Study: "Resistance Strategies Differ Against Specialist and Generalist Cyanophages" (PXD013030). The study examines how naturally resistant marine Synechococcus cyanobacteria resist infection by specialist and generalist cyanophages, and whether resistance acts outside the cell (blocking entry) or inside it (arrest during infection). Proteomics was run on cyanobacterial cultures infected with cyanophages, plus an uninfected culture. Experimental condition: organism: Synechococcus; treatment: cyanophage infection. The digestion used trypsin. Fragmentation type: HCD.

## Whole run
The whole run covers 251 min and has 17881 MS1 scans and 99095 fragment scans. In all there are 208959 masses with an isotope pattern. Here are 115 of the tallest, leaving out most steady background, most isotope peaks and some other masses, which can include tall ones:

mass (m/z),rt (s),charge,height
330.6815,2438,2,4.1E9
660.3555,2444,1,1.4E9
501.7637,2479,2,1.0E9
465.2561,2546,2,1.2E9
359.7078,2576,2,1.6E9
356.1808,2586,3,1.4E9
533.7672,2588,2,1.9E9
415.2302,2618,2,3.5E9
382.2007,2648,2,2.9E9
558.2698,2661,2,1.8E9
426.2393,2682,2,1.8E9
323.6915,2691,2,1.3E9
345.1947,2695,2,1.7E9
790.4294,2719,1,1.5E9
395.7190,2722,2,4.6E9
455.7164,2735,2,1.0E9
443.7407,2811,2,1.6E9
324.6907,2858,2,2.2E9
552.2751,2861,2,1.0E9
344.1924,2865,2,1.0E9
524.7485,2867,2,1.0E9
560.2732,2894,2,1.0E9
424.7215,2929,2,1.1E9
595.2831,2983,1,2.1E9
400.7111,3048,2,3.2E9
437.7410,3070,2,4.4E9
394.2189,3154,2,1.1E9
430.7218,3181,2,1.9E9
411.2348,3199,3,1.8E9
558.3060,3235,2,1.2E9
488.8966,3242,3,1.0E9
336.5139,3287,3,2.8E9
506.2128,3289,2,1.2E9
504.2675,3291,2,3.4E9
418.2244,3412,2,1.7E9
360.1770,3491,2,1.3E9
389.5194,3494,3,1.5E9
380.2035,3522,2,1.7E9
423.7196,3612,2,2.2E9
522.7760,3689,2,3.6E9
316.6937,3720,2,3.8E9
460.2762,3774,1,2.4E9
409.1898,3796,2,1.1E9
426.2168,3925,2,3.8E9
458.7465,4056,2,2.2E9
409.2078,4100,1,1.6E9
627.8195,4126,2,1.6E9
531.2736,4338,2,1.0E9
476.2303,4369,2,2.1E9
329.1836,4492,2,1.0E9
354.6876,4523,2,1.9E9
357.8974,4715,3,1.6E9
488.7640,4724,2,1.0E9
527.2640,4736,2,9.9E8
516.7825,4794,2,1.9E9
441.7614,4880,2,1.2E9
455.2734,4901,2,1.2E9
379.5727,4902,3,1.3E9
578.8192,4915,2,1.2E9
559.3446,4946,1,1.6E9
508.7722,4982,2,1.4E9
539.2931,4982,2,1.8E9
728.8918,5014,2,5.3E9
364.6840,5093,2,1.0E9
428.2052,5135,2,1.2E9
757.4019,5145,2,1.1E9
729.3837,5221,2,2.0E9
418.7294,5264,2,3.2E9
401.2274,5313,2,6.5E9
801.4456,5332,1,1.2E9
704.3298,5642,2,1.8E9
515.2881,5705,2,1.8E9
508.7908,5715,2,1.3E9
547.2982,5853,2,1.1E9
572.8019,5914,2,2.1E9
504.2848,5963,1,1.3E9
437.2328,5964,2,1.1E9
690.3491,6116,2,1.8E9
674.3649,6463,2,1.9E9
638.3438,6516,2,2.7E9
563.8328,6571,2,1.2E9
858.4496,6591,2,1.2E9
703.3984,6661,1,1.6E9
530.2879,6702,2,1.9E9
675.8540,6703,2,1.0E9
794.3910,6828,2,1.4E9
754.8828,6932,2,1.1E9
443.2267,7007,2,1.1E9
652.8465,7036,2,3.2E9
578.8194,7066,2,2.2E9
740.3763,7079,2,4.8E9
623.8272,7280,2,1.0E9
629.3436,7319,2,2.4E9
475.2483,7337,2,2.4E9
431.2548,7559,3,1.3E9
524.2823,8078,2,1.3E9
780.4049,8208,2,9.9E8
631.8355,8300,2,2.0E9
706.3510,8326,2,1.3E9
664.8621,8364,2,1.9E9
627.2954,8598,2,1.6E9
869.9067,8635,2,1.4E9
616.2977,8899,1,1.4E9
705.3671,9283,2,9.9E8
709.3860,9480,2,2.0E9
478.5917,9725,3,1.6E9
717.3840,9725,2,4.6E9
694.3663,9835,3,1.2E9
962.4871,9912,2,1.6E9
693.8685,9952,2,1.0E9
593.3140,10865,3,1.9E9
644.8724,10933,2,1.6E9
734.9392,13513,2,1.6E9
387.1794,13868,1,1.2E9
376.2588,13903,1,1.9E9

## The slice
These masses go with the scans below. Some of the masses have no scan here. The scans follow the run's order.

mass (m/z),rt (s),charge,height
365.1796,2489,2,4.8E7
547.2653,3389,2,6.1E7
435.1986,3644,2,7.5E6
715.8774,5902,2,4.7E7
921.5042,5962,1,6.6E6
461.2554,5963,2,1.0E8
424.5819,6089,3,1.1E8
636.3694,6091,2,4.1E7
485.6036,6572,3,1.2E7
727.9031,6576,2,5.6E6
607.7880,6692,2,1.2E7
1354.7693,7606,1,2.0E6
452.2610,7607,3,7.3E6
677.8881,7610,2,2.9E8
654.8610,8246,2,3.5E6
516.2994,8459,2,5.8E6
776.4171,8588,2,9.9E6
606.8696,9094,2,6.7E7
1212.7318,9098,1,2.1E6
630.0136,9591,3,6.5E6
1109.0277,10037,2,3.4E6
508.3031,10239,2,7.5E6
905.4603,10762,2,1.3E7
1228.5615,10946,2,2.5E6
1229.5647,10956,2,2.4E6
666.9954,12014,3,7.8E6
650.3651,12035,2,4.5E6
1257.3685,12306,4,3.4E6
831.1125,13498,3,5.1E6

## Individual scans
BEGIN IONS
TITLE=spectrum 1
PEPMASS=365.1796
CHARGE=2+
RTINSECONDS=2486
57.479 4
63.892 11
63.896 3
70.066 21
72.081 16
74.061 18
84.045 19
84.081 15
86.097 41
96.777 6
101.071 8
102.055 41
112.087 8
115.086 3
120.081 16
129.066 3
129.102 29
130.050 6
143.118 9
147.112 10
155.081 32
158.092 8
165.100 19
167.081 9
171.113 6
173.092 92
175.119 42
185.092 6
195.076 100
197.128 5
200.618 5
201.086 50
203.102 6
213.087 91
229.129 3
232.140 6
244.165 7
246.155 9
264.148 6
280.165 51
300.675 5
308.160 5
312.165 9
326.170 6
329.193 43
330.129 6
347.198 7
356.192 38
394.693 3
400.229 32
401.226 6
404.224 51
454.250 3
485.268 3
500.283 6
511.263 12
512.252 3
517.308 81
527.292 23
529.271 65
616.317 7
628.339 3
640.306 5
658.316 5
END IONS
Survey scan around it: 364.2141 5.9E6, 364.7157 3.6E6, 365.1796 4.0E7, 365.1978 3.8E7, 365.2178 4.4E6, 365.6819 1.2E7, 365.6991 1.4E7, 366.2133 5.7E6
Match: AEEAPGR
Match confidence: very high
What each peak is:
Imm-P 70.066
Imm-E-H2O 84.045
Imm-E 102.055
Imm-R-NH3 112.087
y1-NH3 158.092
a2 173.092
y1 175.119
y4++ 200.618
b2 201.086
y2 232.140
y3-NH3 312.165
y3 329.193
b3 330.129
y4 400.229
y5-H2O 511.263
y5 529.271
y6-H2O 640.306
y6 658.316

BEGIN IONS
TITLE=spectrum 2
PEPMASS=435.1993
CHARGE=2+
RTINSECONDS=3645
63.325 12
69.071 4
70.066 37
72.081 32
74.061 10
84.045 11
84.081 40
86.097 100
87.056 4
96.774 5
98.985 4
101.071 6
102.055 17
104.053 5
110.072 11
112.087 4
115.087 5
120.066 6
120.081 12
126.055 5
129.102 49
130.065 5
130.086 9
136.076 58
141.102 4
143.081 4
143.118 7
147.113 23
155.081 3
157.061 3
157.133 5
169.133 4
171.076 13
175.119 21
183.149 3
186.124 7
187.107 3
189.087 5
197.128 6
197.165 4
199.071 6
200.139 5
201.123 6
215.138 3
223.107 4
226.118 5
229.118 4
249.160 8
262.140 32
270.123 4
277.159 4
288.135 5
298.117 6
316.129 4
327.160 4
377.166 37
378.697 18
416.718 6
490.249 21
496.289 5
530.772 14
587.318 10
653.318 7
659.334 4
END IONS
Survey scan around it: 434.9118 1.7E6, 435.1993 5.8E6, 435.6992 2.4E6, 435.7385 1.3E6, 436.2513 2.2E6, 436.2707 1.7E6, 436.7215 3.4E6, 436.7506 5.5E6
Match: ESYIDDK
Match confidence: very high
What each peak is:
Imm-E-H2O 84.045
Imm-K-NH3 84.081
Imm-L/I 86.097
a1 102.055
y1-H2O 129.102
y1-NH3 130.086
Imm-Y 136.076
y1 147.113
a2 189.087
b2-H2O 199.071
ID-CO internal 201.123
ID internal 229.118
y2 262.140
y5++ 327.160
y3 377.166
y4 490.249
y5 653.318

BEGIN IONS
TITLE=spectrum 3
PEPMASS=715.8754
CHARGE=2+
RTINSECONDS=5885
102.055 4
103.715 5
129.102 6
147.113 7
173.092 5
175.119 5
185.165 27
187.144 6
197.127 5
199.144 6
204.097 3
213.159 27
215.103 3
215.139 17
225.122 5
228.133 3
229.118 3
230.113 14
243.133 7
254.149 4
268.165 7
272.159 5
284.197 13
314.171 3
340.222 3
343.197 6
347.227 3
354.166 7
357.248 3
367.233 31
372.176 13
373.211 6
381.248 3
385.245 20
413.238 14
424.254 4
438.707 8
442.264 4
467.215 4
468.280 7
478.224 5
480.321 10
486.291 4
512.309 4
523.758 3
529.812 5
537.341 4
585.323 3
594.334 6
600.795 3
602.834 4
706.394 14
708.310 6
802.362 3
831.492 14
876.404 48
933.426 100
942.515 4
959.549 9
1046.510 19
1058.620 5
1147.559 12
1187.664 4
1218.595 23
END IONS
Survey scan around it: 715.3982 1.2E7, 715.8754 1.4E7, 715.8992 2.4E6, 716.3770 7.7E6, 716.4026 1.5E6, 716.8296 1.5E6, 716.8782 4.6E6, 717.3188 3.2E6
Match: IVATIGPATESSER
Match confidence: very high
What each peak is:
Imm-E 102.055
AT internal 173.092
y1 175.119
a2 185.165
TI-CO internal 187.144
TI-H2O internal 197.127
b2 213.159
TI internal 215.139
VAT-H2O internal 254.149
IGP internal 268.165
VAT internal 272.159
b3 284.197
ATIG internal 343.197
a4 357.248
b4-H2O 367.233
b4 385.245
y8++ 438.707
y9++ 467.215
y4 478.224
b5-H2O 480.321
y10++ 523.758
b6-H2O 537.341
y12-H2O++ 600.795
y6 708.310
y8 876.404
y9 933.426
y10 1046.510
y11 1147.559
y12 1218.595

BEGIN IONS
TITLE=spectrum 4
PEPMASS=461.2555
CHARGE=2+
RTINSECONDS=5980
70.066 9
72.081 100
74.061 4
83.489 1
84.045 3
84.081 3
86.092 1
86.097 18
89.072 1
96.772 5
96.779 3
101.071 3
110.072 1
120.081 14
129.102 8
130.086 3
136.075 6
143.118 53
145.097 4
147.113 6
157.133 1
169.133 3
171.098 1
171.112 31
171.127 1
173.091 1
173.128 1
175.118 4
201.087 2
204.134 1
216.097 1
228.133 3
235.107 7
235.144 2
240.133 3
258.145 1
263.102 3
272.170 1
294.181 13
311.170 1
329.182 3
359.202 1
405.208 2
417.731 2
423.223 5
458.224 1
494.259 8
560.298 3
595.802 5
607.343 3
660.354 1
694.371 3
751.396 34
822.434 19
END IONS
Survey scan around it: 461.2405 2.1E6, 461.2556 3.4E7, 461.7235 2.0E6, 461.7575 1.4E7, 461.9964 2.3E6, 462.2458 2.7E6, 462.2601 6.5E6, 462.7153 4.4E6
Match: VAGSIAEFK
Match confidence: very high
What each peak is:
Imm-V 72.081
Imm-E-H2O 84.045
Imm-K-NH3 84.081
Imm-L/I 86.097
Imm-F 120.081
y1-H2O 129.102
y1-NH3 130.086
a2 143.118
y1 147.113
b2 171.112
AE-CO internal 173.091
AE internal 201.087
AGS internal 216.097
b3 228.133
GSI-H2O internal 240.133
GSI internal 258.145
y2 294.181
AGSI internal 329.182
y3-H2O 405.208
y3 423.223
y4 494.259
y5 607.343
y6 694.371
y7 751.396
y8 822.434

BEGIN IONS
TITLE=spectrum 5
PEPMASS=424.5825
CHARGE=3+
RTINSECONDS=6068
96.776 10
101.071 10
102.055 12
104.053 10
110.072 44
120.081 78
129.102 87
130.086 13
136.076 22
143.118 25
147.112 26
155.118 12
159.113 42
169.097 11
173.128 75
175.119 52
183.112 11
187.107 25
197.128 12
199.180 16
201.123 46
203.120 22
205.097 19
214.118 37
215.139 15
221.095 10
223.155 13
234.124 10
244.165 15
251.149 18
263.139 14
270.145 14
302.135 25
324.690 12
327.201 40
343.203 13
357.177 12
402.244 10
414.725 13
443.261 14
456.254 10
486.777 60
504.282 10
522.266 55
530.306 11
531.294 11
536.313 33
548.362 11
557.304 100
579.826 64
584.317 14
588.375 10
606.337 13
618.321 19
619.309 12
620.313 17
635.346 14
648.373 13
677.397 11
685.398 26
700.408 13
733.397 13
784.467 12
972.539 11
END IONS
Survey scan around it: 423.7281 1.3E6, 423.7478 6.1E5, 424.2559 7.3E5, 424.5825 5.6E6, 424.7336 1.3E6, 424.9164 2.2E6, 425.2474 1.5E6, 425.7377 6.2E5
Match: LSVSTVKPLGDR
Match confidence: very high
What each peak is:
a2 173.128
y1 175.119
b2-H2O 183.112
b2 201.123
y6++ 343.203
y8++ 443.261
y9++ 486.777
y10++ 536.313
y5 557.304
y11++ 579.826
y6 685.398
y7 784.467
y9 972.539

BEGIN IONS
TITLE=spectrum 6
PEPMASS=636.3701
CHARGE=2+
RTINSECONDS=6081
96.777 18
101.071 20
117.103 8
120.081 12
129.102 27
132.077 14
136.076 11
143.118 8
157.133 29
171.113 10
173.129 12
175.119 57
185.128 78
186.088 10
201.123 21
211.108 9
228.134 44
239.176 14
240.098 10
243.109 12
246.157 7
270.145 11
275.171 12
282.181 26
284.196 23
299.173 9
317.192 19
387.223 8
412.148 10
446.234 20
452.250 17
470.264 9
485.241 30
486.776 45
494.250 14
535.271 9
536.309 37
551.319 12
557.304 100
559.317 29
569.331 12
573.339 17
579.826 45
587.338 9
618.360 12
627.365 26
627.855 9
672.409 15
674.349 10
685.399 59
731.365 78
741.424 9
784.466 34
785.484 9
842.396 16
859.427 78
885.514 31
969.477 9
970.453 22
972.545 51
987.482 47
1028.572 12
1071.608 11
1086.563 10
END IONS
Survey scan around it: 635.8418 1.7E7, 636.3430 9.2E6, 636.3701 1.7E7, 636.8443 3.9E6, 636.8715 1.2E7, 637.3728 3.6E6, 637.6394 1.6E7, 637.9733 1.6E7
The same neutral mass as scan 5, at another charge and at about the same time. Shared peaks include scan 5's y1, y5, y6, y7, y9, y9++, y10++ and y11++.
Match: LSVSTVKPLGDR
Match confidence: very high
What each peak is:
LG-CO internal 143.118
LG internal 171.113
a2 173.129
y1 175.119
b2 201.123
b3-H2O 282.181
b4 387.223
b5-H2O 470.264
y9++ 486.776
y10++ 536.309
y5 557.304
b6-H2O 569.331
y11++ 579.826
b6 587.338
prec-H2O++ 627.365
prec-NH3++ 627.855
y6 685.399
y7 784.466
y8 885.514
y9 972.545
y10 1071.608

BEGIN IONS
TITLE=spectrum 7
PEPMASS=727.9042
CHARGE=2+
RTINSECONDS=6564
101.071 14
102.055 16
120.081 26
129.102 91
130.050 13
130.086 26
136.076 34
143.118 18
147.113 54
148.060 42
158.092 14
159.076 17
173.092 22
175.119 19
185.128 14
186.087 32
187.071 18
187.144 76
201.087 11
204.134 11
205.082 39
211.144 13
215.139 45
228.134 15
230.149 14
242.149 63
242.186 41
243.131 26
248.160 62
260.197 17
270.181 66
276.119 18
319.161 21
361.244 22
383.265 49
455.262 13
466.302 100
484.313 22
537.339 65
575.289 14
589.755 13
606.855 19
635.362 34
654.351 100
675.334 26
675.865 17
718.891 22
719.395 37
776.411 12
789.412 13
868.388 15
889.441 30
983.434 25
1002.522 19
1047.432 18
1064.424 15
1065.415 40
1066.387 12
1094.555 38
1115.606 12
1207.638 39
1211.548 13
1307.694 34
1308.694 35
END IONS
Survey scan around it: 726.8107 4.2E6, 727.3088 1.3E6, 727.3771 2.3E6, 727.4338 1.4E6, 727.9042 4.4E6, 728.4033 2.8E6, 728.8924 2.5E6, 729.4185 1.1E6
Match: NAGPAADRDLLLTK
Match confidence: high
What each peak is:
y1-H2O 129.102
y1-NH3 130.086
y1 147.113
a2 158.092
b2 186.087
y2-H2O 230.149
y2 248.160
y3 361.244
y11++ 606.855
y12++ 635.362
prec-H2O++ 718.891
prec-NH3++ 719.395
b9 868.388
b11 1094.555
b12 1207.638
b13 1308.694

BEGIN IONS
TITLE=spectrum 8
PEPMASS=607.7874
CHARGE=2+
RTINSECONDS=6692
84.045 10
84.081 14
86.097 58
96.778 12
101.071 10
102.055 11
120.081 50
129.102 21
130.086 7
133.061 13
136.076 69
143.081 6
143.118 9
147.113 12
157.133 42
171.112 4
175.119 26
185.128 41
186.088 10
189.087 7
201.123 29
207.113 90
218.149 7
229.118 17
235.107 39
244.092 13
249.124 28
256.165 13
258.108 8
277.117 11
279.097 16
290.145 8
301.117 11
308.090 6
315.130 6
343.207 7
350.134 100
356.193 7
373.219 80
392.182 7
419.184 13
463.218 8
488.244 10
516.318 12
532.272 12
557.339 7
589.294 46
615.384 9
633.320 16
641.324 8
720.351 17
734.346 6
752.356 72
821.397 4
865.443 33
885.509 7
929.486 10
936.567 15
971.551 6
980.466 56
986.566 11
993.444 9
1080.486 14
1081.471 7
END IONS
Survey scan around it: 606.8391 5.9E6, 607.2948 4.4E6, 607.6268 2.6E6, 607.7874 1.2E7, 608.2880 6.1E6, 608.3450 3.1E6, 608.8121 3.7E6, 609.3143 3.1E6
Match: AYDLYTDPTR
Match confidence: very high
What each peak is:
Imm-L/I 86.097
Imm-Y 136.076
y1 175.119
DL-CO internal 201.123
a2 207.113
DL internal 229.118
b2 235.107
YD internal 279.097
b3 350.134
y3-NH3 356.193
y3 373.219
YDL internal 392.182
b4 463.218
y4 488.244
y5 589.294
y6-H2O 734.346
y6 752.356
y7 865.443
y8 980.466

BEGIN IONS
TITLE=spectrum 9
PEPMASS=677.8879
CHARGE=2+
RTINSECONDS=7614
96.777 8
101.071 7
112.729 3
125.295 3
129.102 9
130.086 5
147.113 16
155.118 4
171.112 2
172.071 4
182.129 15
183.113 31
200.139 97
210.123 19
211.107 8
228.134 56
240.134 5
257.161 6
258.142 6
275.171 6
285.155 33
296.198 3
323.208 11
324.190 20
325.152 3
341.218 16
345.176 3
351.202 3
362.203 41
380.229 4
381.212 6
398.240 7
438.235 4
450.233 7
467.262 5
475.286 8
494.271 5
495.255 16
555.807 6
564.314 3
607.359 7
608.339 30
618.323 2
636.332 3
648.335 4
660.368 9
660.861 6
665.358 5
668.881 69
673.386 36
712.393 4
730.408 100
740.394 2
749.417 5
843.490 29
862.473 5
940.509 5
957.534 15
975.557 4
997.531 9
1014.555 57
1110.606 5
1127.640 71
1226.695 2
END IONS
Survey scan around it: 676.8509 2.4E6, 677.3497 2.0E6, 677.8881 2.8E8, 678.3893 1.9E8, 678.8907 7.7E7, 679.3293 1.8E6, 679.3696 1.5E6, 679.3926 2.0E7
Match: QVLGNLGPTISQK
Match confidence: very high
What each peak is:
a1 101.071
y1-H2O 129.102
y1-NH3 130.086
y1 147.113
LG internal 171.112
GN internal 172.071
a2 200.139
b2-H2O 210.123
b2-NH3 211.107
b2 228.134
y2-H2O 257.161
y2-NH3 258.142
y2 275.171
LGN internal 285.155
b3-H2O 323.208
b3-NH3 324.190
b3 341.218
y3-NH3 345.176
y3 362.203
b4-H2O 380.229
b4-NH3 381.212
b4 398.240
y4 475.286
b5-H2O 494.271
b5-NH3 495.255
y11-NH3++ 555.807
b6-H2O 607.359
b6-NH3 608.339
b7-NH3 665.358
prec-H2O++ 668.881
y6 673.386
y7-H2O 712.393
y7 730.408
y8 843.490
b9-H2O 862.473
y9-NH3 940.509
y9 957.534
b10-H2O 975.557
y10-NH3 997.531
y10 1014.555
y11-NH3 1110.606
y11 1127.640

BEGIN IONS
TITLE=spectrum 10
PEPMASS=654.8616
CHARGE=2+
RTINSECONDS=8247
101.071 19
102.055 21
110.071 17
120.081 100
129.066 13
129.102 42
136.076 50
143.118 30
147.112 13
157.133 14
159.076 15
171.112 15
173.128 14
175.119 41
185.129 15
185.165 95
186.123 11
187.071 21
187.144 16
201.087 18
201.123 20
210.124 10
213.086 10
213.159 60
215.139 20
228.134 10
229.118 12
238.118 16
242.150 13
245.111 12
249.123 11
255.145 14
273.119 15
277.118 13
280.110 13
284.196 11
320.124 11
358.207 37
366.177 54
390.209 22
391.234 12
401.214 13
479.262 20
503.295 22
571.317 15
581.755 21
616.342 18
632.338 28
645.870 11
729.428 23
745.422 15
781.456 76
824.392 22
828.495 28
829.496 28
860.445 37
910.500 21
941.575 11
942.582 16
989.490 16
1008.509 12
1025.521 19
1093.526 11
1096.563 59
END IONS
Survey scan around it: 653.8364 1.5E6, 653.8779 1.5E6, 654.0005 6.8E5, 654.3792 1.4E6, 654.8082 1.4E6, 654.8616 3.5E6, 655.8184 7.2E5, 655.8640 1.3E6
Match: LVADEPLGLRPE
Match confidence: very high
What each peak is:
Imm-E 102.055
a2 185.165
b2 213.159
y2 245.111
b3 284.196
y7++ 391.234
y3 401.214
y5 571.317
y7 781.456
y8 910.500
y9 1025.521
y10 1096.563

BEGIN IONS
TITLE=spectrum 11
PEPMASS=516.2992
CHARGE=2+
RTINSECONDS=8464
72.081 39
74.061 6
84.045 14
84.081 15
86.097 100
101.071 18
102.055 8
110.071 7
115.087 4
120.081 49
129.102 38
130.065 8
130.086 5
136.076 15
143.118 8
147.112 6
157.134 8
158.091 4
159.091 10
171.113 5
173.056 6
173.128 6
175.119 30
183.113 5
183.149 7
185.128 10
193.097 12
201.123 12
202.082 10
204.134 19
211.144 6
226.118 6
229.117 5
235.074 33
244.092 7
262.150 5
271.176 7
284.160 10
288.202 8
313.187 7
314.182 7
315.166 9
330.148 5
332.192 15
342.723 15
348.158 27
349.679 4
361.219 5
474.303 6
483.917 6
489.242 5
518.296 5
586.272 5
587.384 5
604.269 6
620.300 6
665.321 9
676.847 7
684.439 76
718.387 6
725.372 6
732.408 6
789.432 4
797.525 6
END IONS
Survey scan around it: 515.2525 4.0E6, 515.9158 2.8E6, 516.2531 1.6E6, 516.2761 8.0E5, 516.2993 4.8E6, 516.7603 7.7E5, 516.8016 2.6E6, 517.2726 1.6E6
Match: M(ox)SLPLLVSR
Match confidence: very high
What each peak is:
Imm-V 72.081
Imm-L/I 86.097
y1-NH3 158.091
SL-CO internal 173.128
y1 175.119
SL-H2O internal 183.113
LP-CO internal 183.149
SL internal 201.123
LP internal 211.144
b2 235.074
y2 262.150
b3-CH4SO 284.160
b3-H2O 330.148
y6++ 342.723
b3 348.158
y3 361.219
y4 474.303
y5 587.384
y6 684.439
y7 797.525

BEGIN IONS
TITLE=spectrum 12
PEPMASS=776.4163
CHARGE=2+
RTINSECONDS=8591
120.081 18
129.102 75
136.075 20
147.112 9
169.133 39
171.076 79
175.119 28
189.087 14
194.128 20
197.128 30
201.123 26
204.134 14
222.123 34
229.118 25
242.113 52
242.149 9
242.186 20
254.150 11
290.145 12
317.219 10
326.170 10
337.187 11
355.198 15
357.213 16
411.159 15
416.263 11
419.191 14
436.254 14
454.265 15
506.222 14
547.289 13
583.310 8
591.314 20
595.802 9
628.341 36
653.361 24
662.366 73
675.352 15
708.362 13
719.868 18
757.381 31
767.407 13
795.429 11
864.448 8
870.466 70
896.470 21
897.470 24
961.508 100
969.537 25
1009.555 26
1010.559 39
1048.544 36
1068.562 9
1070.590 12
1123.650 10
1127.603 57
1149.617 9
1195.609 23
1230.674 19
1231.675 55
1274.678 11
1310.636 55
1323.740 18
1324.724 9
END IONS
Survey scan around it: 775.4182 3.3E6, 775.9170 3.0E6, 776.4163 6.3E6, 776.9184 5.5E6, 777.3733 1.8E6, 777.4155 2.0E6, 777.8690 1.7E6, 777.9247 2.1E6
Match: VEPVGTVIEPDAIGR
Match confidence: high
What each peak is:
y1 175.119
a2 201.123
b2 229.118
AIG internal 242.149
PVG internal 254.150
b3 326.170
PVGT internal 355.198
VGTV internal 357.213
y4 416.263
PVGTV internal 454.265
b6 583.310
y6 628.341
y13-H2O++ 653.361
y13++ 662.366
y7 757.381
prec-H2O++ 767.407
y8 870.466
y9 969.537
y10 1070.590
y11 1127.603
y13 1323.740

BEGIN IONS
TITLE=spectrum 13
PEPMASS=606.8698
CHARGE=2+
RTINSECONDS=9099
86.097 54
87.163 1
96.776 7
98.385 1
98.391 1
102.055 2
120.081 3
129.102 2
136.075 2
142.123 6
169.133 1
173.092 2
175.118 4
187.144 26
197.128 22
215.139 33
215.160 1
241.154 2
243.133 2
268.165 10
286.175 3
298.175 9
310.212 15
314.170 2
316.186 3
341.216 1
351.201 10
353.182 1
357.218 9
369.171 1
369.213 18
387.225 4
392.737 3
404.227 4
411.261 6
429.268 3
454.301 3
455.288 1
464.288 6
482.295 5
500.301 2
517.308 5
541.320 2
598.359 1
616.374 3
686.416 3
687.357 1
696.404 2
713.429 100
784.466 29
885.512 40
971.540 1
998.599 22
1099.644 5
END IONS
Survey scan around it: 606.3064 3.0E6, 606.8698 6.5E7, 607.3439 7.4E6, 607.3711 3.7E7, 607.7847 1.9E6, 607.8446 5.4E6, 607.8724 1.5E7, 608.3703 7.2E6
Match: ITLTAPVLSAAR
Match confidence: very high
What each peak is:
Imm-L/I 86.097
TA internal 173.092
y1 175.118
a2 187.144
b2-H2O 197.128
b2 215.139
APV internal 268.165
LTA internal 286.175
TLT-H2O internal 298.175
b3-H2O 310.212
TLT internal 316.186
y7++ 357.218
TAPV internal 369.213
TLTA internal 387.225
y8++ 392.737
y4 404.227
b4-H2O 411.261
b4 429.268
b5-H2O 482.295
y5 517.308
y11-H2O++ 541.320
prec-NH3++ 598.359
y6 616.374
y7-NH3 696.404
y7 713.429
y8 784.466
y9 885.512
y10 998.599
y11 1099.644

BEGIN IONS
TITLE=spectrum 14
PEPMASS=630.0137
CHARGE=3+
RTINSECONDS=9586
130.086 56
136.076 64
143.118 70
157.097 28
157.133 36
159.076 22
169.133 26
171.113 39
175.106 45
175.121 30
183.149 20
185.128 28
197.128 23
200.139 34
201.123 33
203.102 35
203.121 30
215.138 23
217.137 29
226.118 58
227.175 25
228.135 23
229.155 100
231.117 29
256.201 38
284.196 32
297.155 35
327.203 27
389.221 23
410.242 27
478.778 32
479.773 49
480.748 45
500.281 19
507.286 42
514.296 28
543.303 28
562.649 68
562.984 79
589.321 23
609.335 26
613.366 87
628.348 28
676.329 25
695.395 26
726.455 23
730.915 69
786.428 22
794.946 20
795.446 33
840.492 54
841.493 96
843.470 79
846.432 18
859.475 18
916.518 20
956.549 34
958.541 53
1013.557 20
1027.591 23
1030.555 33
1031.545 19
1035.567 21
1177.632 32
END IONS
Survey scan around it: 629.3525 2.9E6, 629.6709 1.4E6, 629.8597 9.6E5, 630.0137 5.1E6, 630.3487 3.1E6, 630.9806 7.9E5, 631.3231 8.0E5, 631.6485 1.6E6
Match: TTPQALVAAGHDIPLVER
Match confidence: very high
What each peak is:
a2 175.106
y1 175.121
b2 203.102
ALV internal 284.196
PQA internal 297.155
PQAL internal 410.242
y16+++ 562.649
y16+++ isotope 562.984
y11++ 589.321
y5 613.366
y13++ 695.395
y6 726.455
y14++ 730.915
y15-NH3++ 786.428
y15++ 794.946
y15++ isotope 795.446
y7 841.493
y16++ 843.470
y9 1035.567
y11 1177.632

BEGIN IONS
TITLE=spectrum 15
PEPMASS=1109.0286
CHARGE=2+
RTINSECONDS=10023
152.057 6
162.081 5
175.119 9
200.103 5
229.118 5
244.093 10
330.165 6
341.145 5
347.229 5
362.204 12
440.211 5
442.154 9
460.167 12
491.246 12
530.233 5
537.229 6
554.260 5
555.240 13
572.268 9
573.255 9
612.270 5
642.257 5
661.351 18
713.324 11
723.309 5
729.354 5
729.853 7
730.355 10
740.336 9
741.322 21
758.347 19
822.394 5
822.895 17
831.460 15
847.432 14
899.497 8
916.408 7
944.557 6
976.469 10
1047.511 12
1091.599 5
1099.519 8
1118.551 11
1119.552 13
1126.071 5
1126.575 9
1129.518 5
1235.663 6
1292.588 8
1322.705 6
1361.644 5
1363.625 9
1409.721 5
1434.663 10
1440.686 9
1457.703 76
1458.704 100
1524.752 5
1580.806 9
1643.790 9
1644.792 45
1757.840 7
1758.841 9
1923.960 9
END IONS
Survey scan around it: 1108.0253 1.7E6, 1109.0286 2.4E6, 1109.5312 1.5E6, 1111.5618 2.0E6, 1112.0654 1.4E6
Match: NESELPIAAYNVSGEYSM(ox)VK
Match confidence: high
What each peak is:
b2 244.093
SEL internal 330.165
b4-H2O 442.154
b4 460.167
b5-H2O 555.240
b5 573.255
y15++ 822.895
y8 916.408
y10 1129.518
y11 1292.588
y12 1363.625
y13 1434.663
y15-CH4SO 1580.806
y15 1644.792

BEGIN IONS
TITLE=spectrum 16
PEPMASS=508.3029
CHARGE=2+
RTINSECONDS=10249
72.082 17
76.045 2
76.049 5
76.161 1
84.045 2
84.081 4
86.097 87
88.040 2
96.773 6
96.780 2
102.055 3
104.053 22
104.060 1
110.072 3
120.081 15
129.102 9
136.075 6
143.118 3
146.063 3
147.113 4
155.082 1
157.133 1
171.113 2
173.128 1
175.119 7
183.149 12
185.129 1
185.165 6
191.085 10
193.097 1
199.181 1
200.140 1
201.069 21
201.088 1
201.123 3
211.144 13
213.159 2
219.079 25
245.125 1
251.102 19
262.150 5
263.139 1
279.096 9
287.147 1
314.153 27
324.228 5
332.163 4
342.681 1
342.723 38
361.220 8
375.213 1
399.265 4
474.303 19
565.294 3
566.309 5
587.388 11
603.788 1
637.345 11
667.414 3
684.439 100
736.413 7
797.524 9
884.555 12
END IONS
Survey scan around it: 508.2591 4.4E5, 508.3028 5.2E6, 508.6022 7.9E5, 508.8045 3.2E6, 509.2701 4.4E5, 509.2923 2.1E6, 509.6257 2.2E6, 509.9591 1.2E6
Compared with scan 11, the neutral mass is about 15.99 Da lighter. Recurring here: scan 11's y1, y2, y3, y4, y5, y6, y6++ and y7. Shifted by that mass: that scan's b2 to 219.079, b3 to 332.163.
Match: MSLPLLVSR
Match confidence: very high
What each peak is:
Imm-V 72.082
Imm-L/I 86.097
Imm-M 104.053
SL-CO internal 173.128
y1 175.119
LP-CO internal 183.149
LV-CO internal 185.165
a2 191.085
b2-H2O 201.069
SL internal 201.123
LP internal 211.144
LV internal 213.159
b2 219.079
y2-NH3 245.125
y2 262.150
b3-H2O 314.153
LPL internal 324.228
b3 332.163
y6++ 342.723
y3 361.220
y7++ 399.265
y4 474.303
y5 587.388
y6-NH3 667.414
y6 684.439
y7 797.524
y8 884.555

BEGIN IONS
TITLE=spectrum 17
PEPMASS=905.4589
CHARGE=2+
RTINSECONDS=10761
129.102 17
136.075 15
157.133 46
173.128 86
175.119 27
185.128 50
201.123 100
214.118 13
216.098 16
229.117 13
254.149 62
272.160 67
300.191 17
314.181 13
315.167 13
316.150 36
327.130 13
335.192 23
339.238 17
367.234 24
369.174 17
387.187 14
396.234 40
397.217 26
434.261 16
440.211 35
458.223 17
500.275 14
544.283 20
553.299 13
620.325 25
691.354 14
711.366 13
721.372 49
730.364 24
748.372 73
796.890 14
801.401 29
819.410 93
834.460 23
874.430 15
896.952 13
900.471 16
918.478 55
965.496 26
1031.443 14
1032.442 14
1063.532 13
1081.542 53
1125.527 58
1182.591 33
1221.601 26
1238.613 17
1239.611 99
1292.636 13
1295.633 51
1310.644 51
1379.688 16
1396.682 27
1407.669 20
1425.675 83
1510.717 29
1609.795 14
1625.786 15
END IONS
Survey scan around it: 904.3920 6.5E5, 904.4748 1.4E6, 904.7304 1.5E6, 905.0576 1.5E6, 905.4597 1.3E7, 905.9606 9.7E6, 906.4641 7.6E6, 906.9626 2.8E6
Match: TVVNTGLC(cam)MITGEVTSK
Match confidence: very high
What each peak is:
y1-H2O 129.102
a2 173.128
b2 201.123
TGL-H2O internal 254.149
TGL internal 272.160
b3 300.191
VNT internal 315.167
y3 335.192
TGEV internal 387.187
y4 434.261
y6 620.325
y7 721.372
y15-NH3++ 796.890
y8 834.460
prec-NH3++ 896.952
y9 965.496
y10 1125.527
y11 1238.613
y12 1295.633
y13 1396.682
y14 1510.717
y15 1609.795

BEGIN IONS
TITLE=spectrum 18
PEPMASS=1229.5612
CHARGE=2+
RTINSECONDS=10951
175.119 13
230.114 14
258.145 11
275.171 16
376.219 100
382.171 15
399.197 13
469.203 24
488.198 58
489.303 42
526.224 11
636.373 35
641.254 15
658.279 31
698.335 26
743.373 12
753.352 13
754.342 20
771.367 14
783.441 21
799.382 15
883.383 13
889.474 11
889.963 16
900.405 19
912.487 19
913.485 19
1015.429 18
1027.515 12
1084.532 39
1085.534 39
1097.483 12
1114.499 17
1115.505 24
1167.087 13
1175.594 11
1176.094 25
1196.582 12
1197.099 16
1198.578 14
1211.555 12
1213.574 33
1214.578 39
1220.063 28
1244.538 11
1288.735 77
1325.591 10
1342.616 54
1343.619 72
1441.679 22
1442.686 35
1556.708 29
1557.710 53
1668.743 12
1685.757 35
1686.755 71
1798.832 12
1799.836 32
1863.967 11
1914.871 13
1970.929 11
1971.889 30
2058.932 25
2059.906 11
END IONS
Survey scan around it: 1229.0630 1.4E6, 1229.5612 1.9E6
Match: AGVGNSGDIEDVEEGDEFFITQK with an M+2 precursor
Match confidence: very high
What each peak is:
TQ internal 230.114
y2-NH3 258.145
y2 275.171
y3 376.219
b5-NH3 382.171
b5 399.197
b6-NH3 469.203
y4 489.303
b7-NH3 526.224
y5 636.373
b8-NH3 641.254
b8 658.279
a9 743.373
b9-H2O 753.352
b9-NH3 754.342
b9 771.367
y6 783.441
b10-NH3 883.383
b10 900.405
y7 912.487
y7 isotope 913.485
b11 1015.429
y8 1027.515
y9 1084.532
y9 isotope 1085.534
b12-NH3 1097.483
b12 1114.499
b12 isotope 1115.505
y10 1213.574
y10 isotope 1214.578
y11-NH3 1325.591
y11 1342.616
y11 isotope 1343.619
y12 1441.679
y12 isotope 1442.686
y13 1556.708
y13 isotope 1557.710
y14-NH3 1668.743
y14 1685.757
y14 isotope 1686.755
y15 1798.832
y15 isotope 1799.836

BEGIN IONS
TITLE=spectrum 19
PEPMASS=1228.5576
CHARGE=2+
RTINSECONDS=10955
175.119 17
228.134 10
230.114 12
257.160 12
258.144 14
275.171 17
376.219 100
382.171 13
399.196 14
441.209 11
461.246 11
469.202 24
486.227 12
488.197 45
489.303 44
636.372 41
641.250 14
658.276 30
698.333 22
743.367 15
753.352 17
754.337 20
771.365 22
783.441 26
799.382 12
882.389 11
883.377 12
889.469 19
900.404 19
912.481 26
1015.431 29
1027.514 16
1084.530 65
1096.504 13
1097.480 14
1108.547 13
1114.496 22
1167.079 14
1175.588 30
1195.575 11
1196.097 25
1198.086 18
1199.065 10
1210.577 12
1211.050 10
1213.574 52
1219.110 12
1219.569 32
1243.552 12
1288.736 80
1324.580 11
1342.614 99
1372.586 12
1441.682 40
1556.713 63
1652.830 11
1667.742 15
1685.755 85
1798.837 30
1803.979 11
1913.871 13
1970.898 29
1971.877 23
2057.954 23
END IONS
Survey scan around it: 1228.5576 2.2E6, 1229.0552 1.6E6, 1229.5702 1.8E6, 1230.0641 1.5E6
Match: AGVGNSGDIEDVEEGDEFFITQK
Match confidence: very high
What each peak is:
b3 228.134
TQ internal 230.114
y2-H2O 257.160
y2-NH3 258.144
y2 275.171
y3 376.219
b5-NH3 382.171
b5 399.196
b6-NH3 469.202
b6 486.227
y4 489.303
y5 636.372
b8-NH3 641.250
b8 658.276
a9 743.367
b9-H2O 753.352
b9-NH3 754.337
b9 771.365
y6 783.441
b10-H2O 882.389
b10-NH3 883.377
b10 900.404
y7 912.481
b11 1015.431
y8 1027.514
y9 1084.530
b12-NH3 1097.480
b12 1114.496
y10-H2O 1195.575
y10 1213.574
b13 1243.552
y11 1342.614
b14 1372.586
y12 1441.682
y13 1556.713
y14-H2O 1667.742
y14 1685.755
y15 1798.837
y16 1913.871
y17 1970.898

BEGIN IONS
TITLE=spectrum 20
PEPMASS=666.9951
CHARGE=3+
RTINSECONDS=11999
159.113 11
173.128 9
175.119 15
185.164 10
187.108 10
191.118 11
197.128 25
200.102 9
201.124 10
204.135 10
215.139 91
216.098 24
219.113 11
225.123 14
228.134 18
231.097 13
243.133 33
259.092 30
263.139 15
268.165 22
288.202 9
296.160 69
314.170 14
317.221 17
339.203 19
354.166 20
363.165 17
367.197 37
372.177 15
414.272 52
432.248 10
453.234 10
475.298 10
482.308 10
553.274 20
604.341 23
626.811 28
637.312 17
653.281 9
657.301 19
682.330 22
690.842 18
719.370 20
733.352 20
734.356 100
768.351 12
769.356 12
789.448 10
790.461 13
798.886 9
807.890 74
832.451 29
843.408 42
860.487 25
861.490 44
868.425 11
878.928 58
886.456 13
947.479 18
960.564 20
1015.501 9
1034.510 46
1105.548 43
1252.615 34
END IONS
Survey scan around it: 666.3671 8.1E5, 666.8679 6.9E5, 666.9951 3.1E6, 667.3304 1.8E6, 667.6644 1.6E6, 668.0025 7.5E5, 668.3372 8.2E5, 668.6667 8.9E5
Match: ELAAFSQFASDLDEATRK
Match confidence: very high
What each peak is:
AF-CO internal 191.118
a2 215.139
SQ internal 216.098
AF internal 219.113
b2-H2O 225.123
b2 243.133
b3-H2O 296.160
b3 314.170
FSQ internal 363.165
b4-H2O 367.197
y4 475.298
y10++ 553.274
y5 604.341
y11++ 626.811
y12-NH3++ 682.330
y12++ 690.842
y6 719.370
y13++ 734.356
y14-H2O++ 798.886
y14++ 807.890
y7 832.451
y15++ 843.408
y16++ 878.928
y8 947.479
y9 1034.510
y10 1105.548
y11 1252.615

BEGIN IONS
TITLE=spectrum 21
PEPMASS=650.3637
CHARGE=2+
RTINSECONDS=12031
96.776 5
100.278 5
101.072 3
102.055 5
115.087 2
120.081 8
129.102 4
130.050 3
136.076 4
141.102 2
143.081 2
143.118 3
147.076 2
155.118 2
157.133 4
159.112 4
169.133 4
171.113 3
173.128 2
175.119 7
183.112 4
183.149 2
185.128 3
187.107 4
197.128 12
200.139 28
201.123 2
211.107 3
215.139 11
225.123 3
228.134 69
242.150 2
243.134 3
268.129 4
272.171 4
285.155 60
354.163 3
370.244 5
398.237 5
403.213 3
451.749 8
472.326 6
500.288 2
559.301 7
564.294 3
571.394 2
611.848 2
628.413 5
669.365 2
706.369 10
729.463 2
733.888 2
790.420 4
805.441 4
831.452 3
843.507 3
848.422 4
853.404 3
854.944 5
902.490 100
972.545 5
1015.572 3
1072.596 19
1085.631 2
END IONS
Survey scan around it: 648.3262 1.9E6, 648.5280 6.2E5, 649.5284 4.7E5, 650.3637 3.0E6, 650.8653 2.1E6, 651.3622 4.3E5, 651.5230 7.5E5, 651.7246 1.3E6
Match: NLGLPVFGVMPR
Match confidence: very high
What each peak is:
Imm-F 120.081
LG-CO internal 143.118
PV-CO internal 169.133
LG internal 171.113
y1 175.119
PV internal 197.128
a2 200.139
b2-NH3 211.107
b2 228.134
b3-NH3 268.129
y2 272.171
b3 285.155
a4 370.244
b4 398.237
y3 403.213
y8++ 451.749
PVFGV internal 500.288
y5 559.301
y6 706.369
y7 805.441
y8 902.490
y9 1015.572
y10 1072.596

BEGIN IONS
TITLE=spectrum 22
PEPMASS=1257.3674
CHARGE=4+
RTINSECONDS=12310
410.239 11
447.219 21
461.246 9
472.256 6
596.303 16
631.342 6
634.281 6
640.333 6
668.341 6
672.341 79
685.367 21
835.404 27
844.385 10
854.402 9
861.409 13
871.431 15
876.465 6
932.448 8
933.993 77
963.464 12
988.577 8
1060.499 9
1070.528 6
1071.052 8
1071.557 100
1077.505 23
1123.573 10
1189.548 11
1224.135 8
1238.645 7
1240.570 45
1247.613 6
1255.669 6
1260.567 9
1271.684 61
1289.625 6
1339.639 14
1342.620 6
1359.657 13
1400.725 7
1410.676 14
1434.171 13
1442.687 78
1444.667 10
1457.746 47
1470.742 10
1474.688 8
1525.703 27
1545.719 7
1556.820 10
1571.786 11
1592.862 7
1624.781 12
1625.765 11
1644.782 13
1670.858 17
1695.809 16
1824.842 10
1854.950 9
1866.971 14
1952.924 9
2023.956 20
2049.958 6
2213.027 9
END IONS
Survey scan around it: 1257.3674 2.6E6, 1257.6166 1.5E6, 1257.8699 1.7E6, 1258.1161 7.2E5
Match: not identified

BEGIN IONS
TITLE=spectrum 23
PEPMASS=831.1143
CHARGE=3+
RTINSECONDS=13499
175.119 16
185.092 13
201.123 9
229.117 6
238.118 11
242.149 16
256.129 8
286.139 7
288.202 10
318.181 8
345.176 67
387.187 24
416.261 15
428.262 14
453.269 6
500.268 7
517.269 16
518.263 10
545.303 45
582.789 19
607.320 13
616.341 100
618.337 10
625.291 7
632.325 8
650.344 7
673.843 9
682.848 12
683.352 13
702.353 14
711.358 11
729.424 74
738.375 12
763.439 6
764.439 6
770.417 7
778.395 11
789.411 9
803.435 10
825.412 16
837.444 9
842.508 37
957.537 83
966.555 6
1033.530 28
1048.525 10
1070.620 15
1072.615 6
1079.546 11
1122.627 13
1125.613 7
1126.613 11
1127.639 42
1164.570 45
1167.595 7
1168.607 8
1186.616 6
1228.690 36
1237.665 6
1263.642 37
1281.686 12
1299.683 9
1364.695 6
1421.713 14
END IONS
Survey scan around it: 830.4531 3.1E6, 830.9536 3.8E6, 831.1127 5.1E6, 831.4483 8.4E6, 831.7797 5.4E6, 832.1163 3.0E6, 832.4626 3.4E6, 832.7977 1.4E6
Match: IQVEHPVTEMVTGIDLIAEQLR
Match confidence: very high
What each peak is:
y1 175.119
VT internal 201.123
VE internal 229.117
b2 242.149
GID internal 286.139
y2 288.202
TGID internal 387.187
y3 416.261
b9++ 517.269
y4 545.303
b10++ 582.789
b5 607.320
y5 616.341
b11++ 632.325
b12-H2O++ 673.843
b12++ 682.848
b12++ isotope 683.352
b13-H2O++ 702.353
b13++ 711.358
y6 729.424
b7 803.435
b15++ 825.412
y7 842.508
y8 957.537
b9 1033.530
y9 1070.620
y10 1127.639
b10 1164.570
y11 1228.690
b11 1263.642
b12 1364.695
b13 1421.713

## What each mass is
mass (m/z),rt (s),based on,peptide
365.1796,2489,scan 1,AEEAPGR
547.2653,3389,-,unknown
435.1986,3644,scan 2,ESYIDDK
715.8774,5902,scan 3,IVATIGPATESSER
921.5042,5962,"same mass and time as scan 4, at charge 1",VAGSIAEFK
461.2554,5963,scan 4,VAGSIAEFK
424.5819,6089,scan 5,LSVSTVKPLGDR
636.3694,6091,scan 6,LSVSTVKPLGDR
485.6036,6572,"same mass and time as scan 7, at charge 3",NAGPAADRDLLLTK
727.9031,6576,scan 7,NAGPAADRDLLLTK
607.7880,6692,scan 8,AYDLYTDPTR
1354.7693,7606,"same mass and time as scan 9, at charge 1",QVLGNLGPTISQK
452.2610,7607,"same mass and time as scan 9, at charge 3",QVLGNLGPTISQK
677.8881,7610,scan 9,QVLGNLGPTISQK
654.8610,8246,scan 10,LVADEPLGLRPE
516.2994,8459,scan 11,M(ox)SLPLLVSR
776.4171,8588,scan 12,VEPVGTVIEPDAIGR
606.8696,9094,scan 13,ITLTAPVLSAAR
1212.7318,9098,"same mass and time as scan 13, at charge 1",ITLTAPVLSAAR
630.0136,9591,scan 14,TTPQALVAAGHDIPLVER
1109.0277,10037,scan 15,NESELPIAAYNVSGEYSM(ox)VK
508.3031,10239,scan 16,MSLPLLVSR
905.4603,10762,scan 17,TVVNTGLC(cam)MITGEVTSK
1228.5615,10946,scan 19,AGVGNSGDIEDVEEGDEFFITQK
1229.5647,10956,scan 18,AGVGNSGDIEDVEEGDEFFITQK with an M+2 precursor
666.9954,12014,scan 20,ELAAFSQFASDLDEATRK
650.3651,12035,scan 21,NLGLPVFGVMPR
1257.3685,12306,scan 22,unknown
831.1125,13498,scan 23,IQVEHPVTEMVTGIDLIAEQLR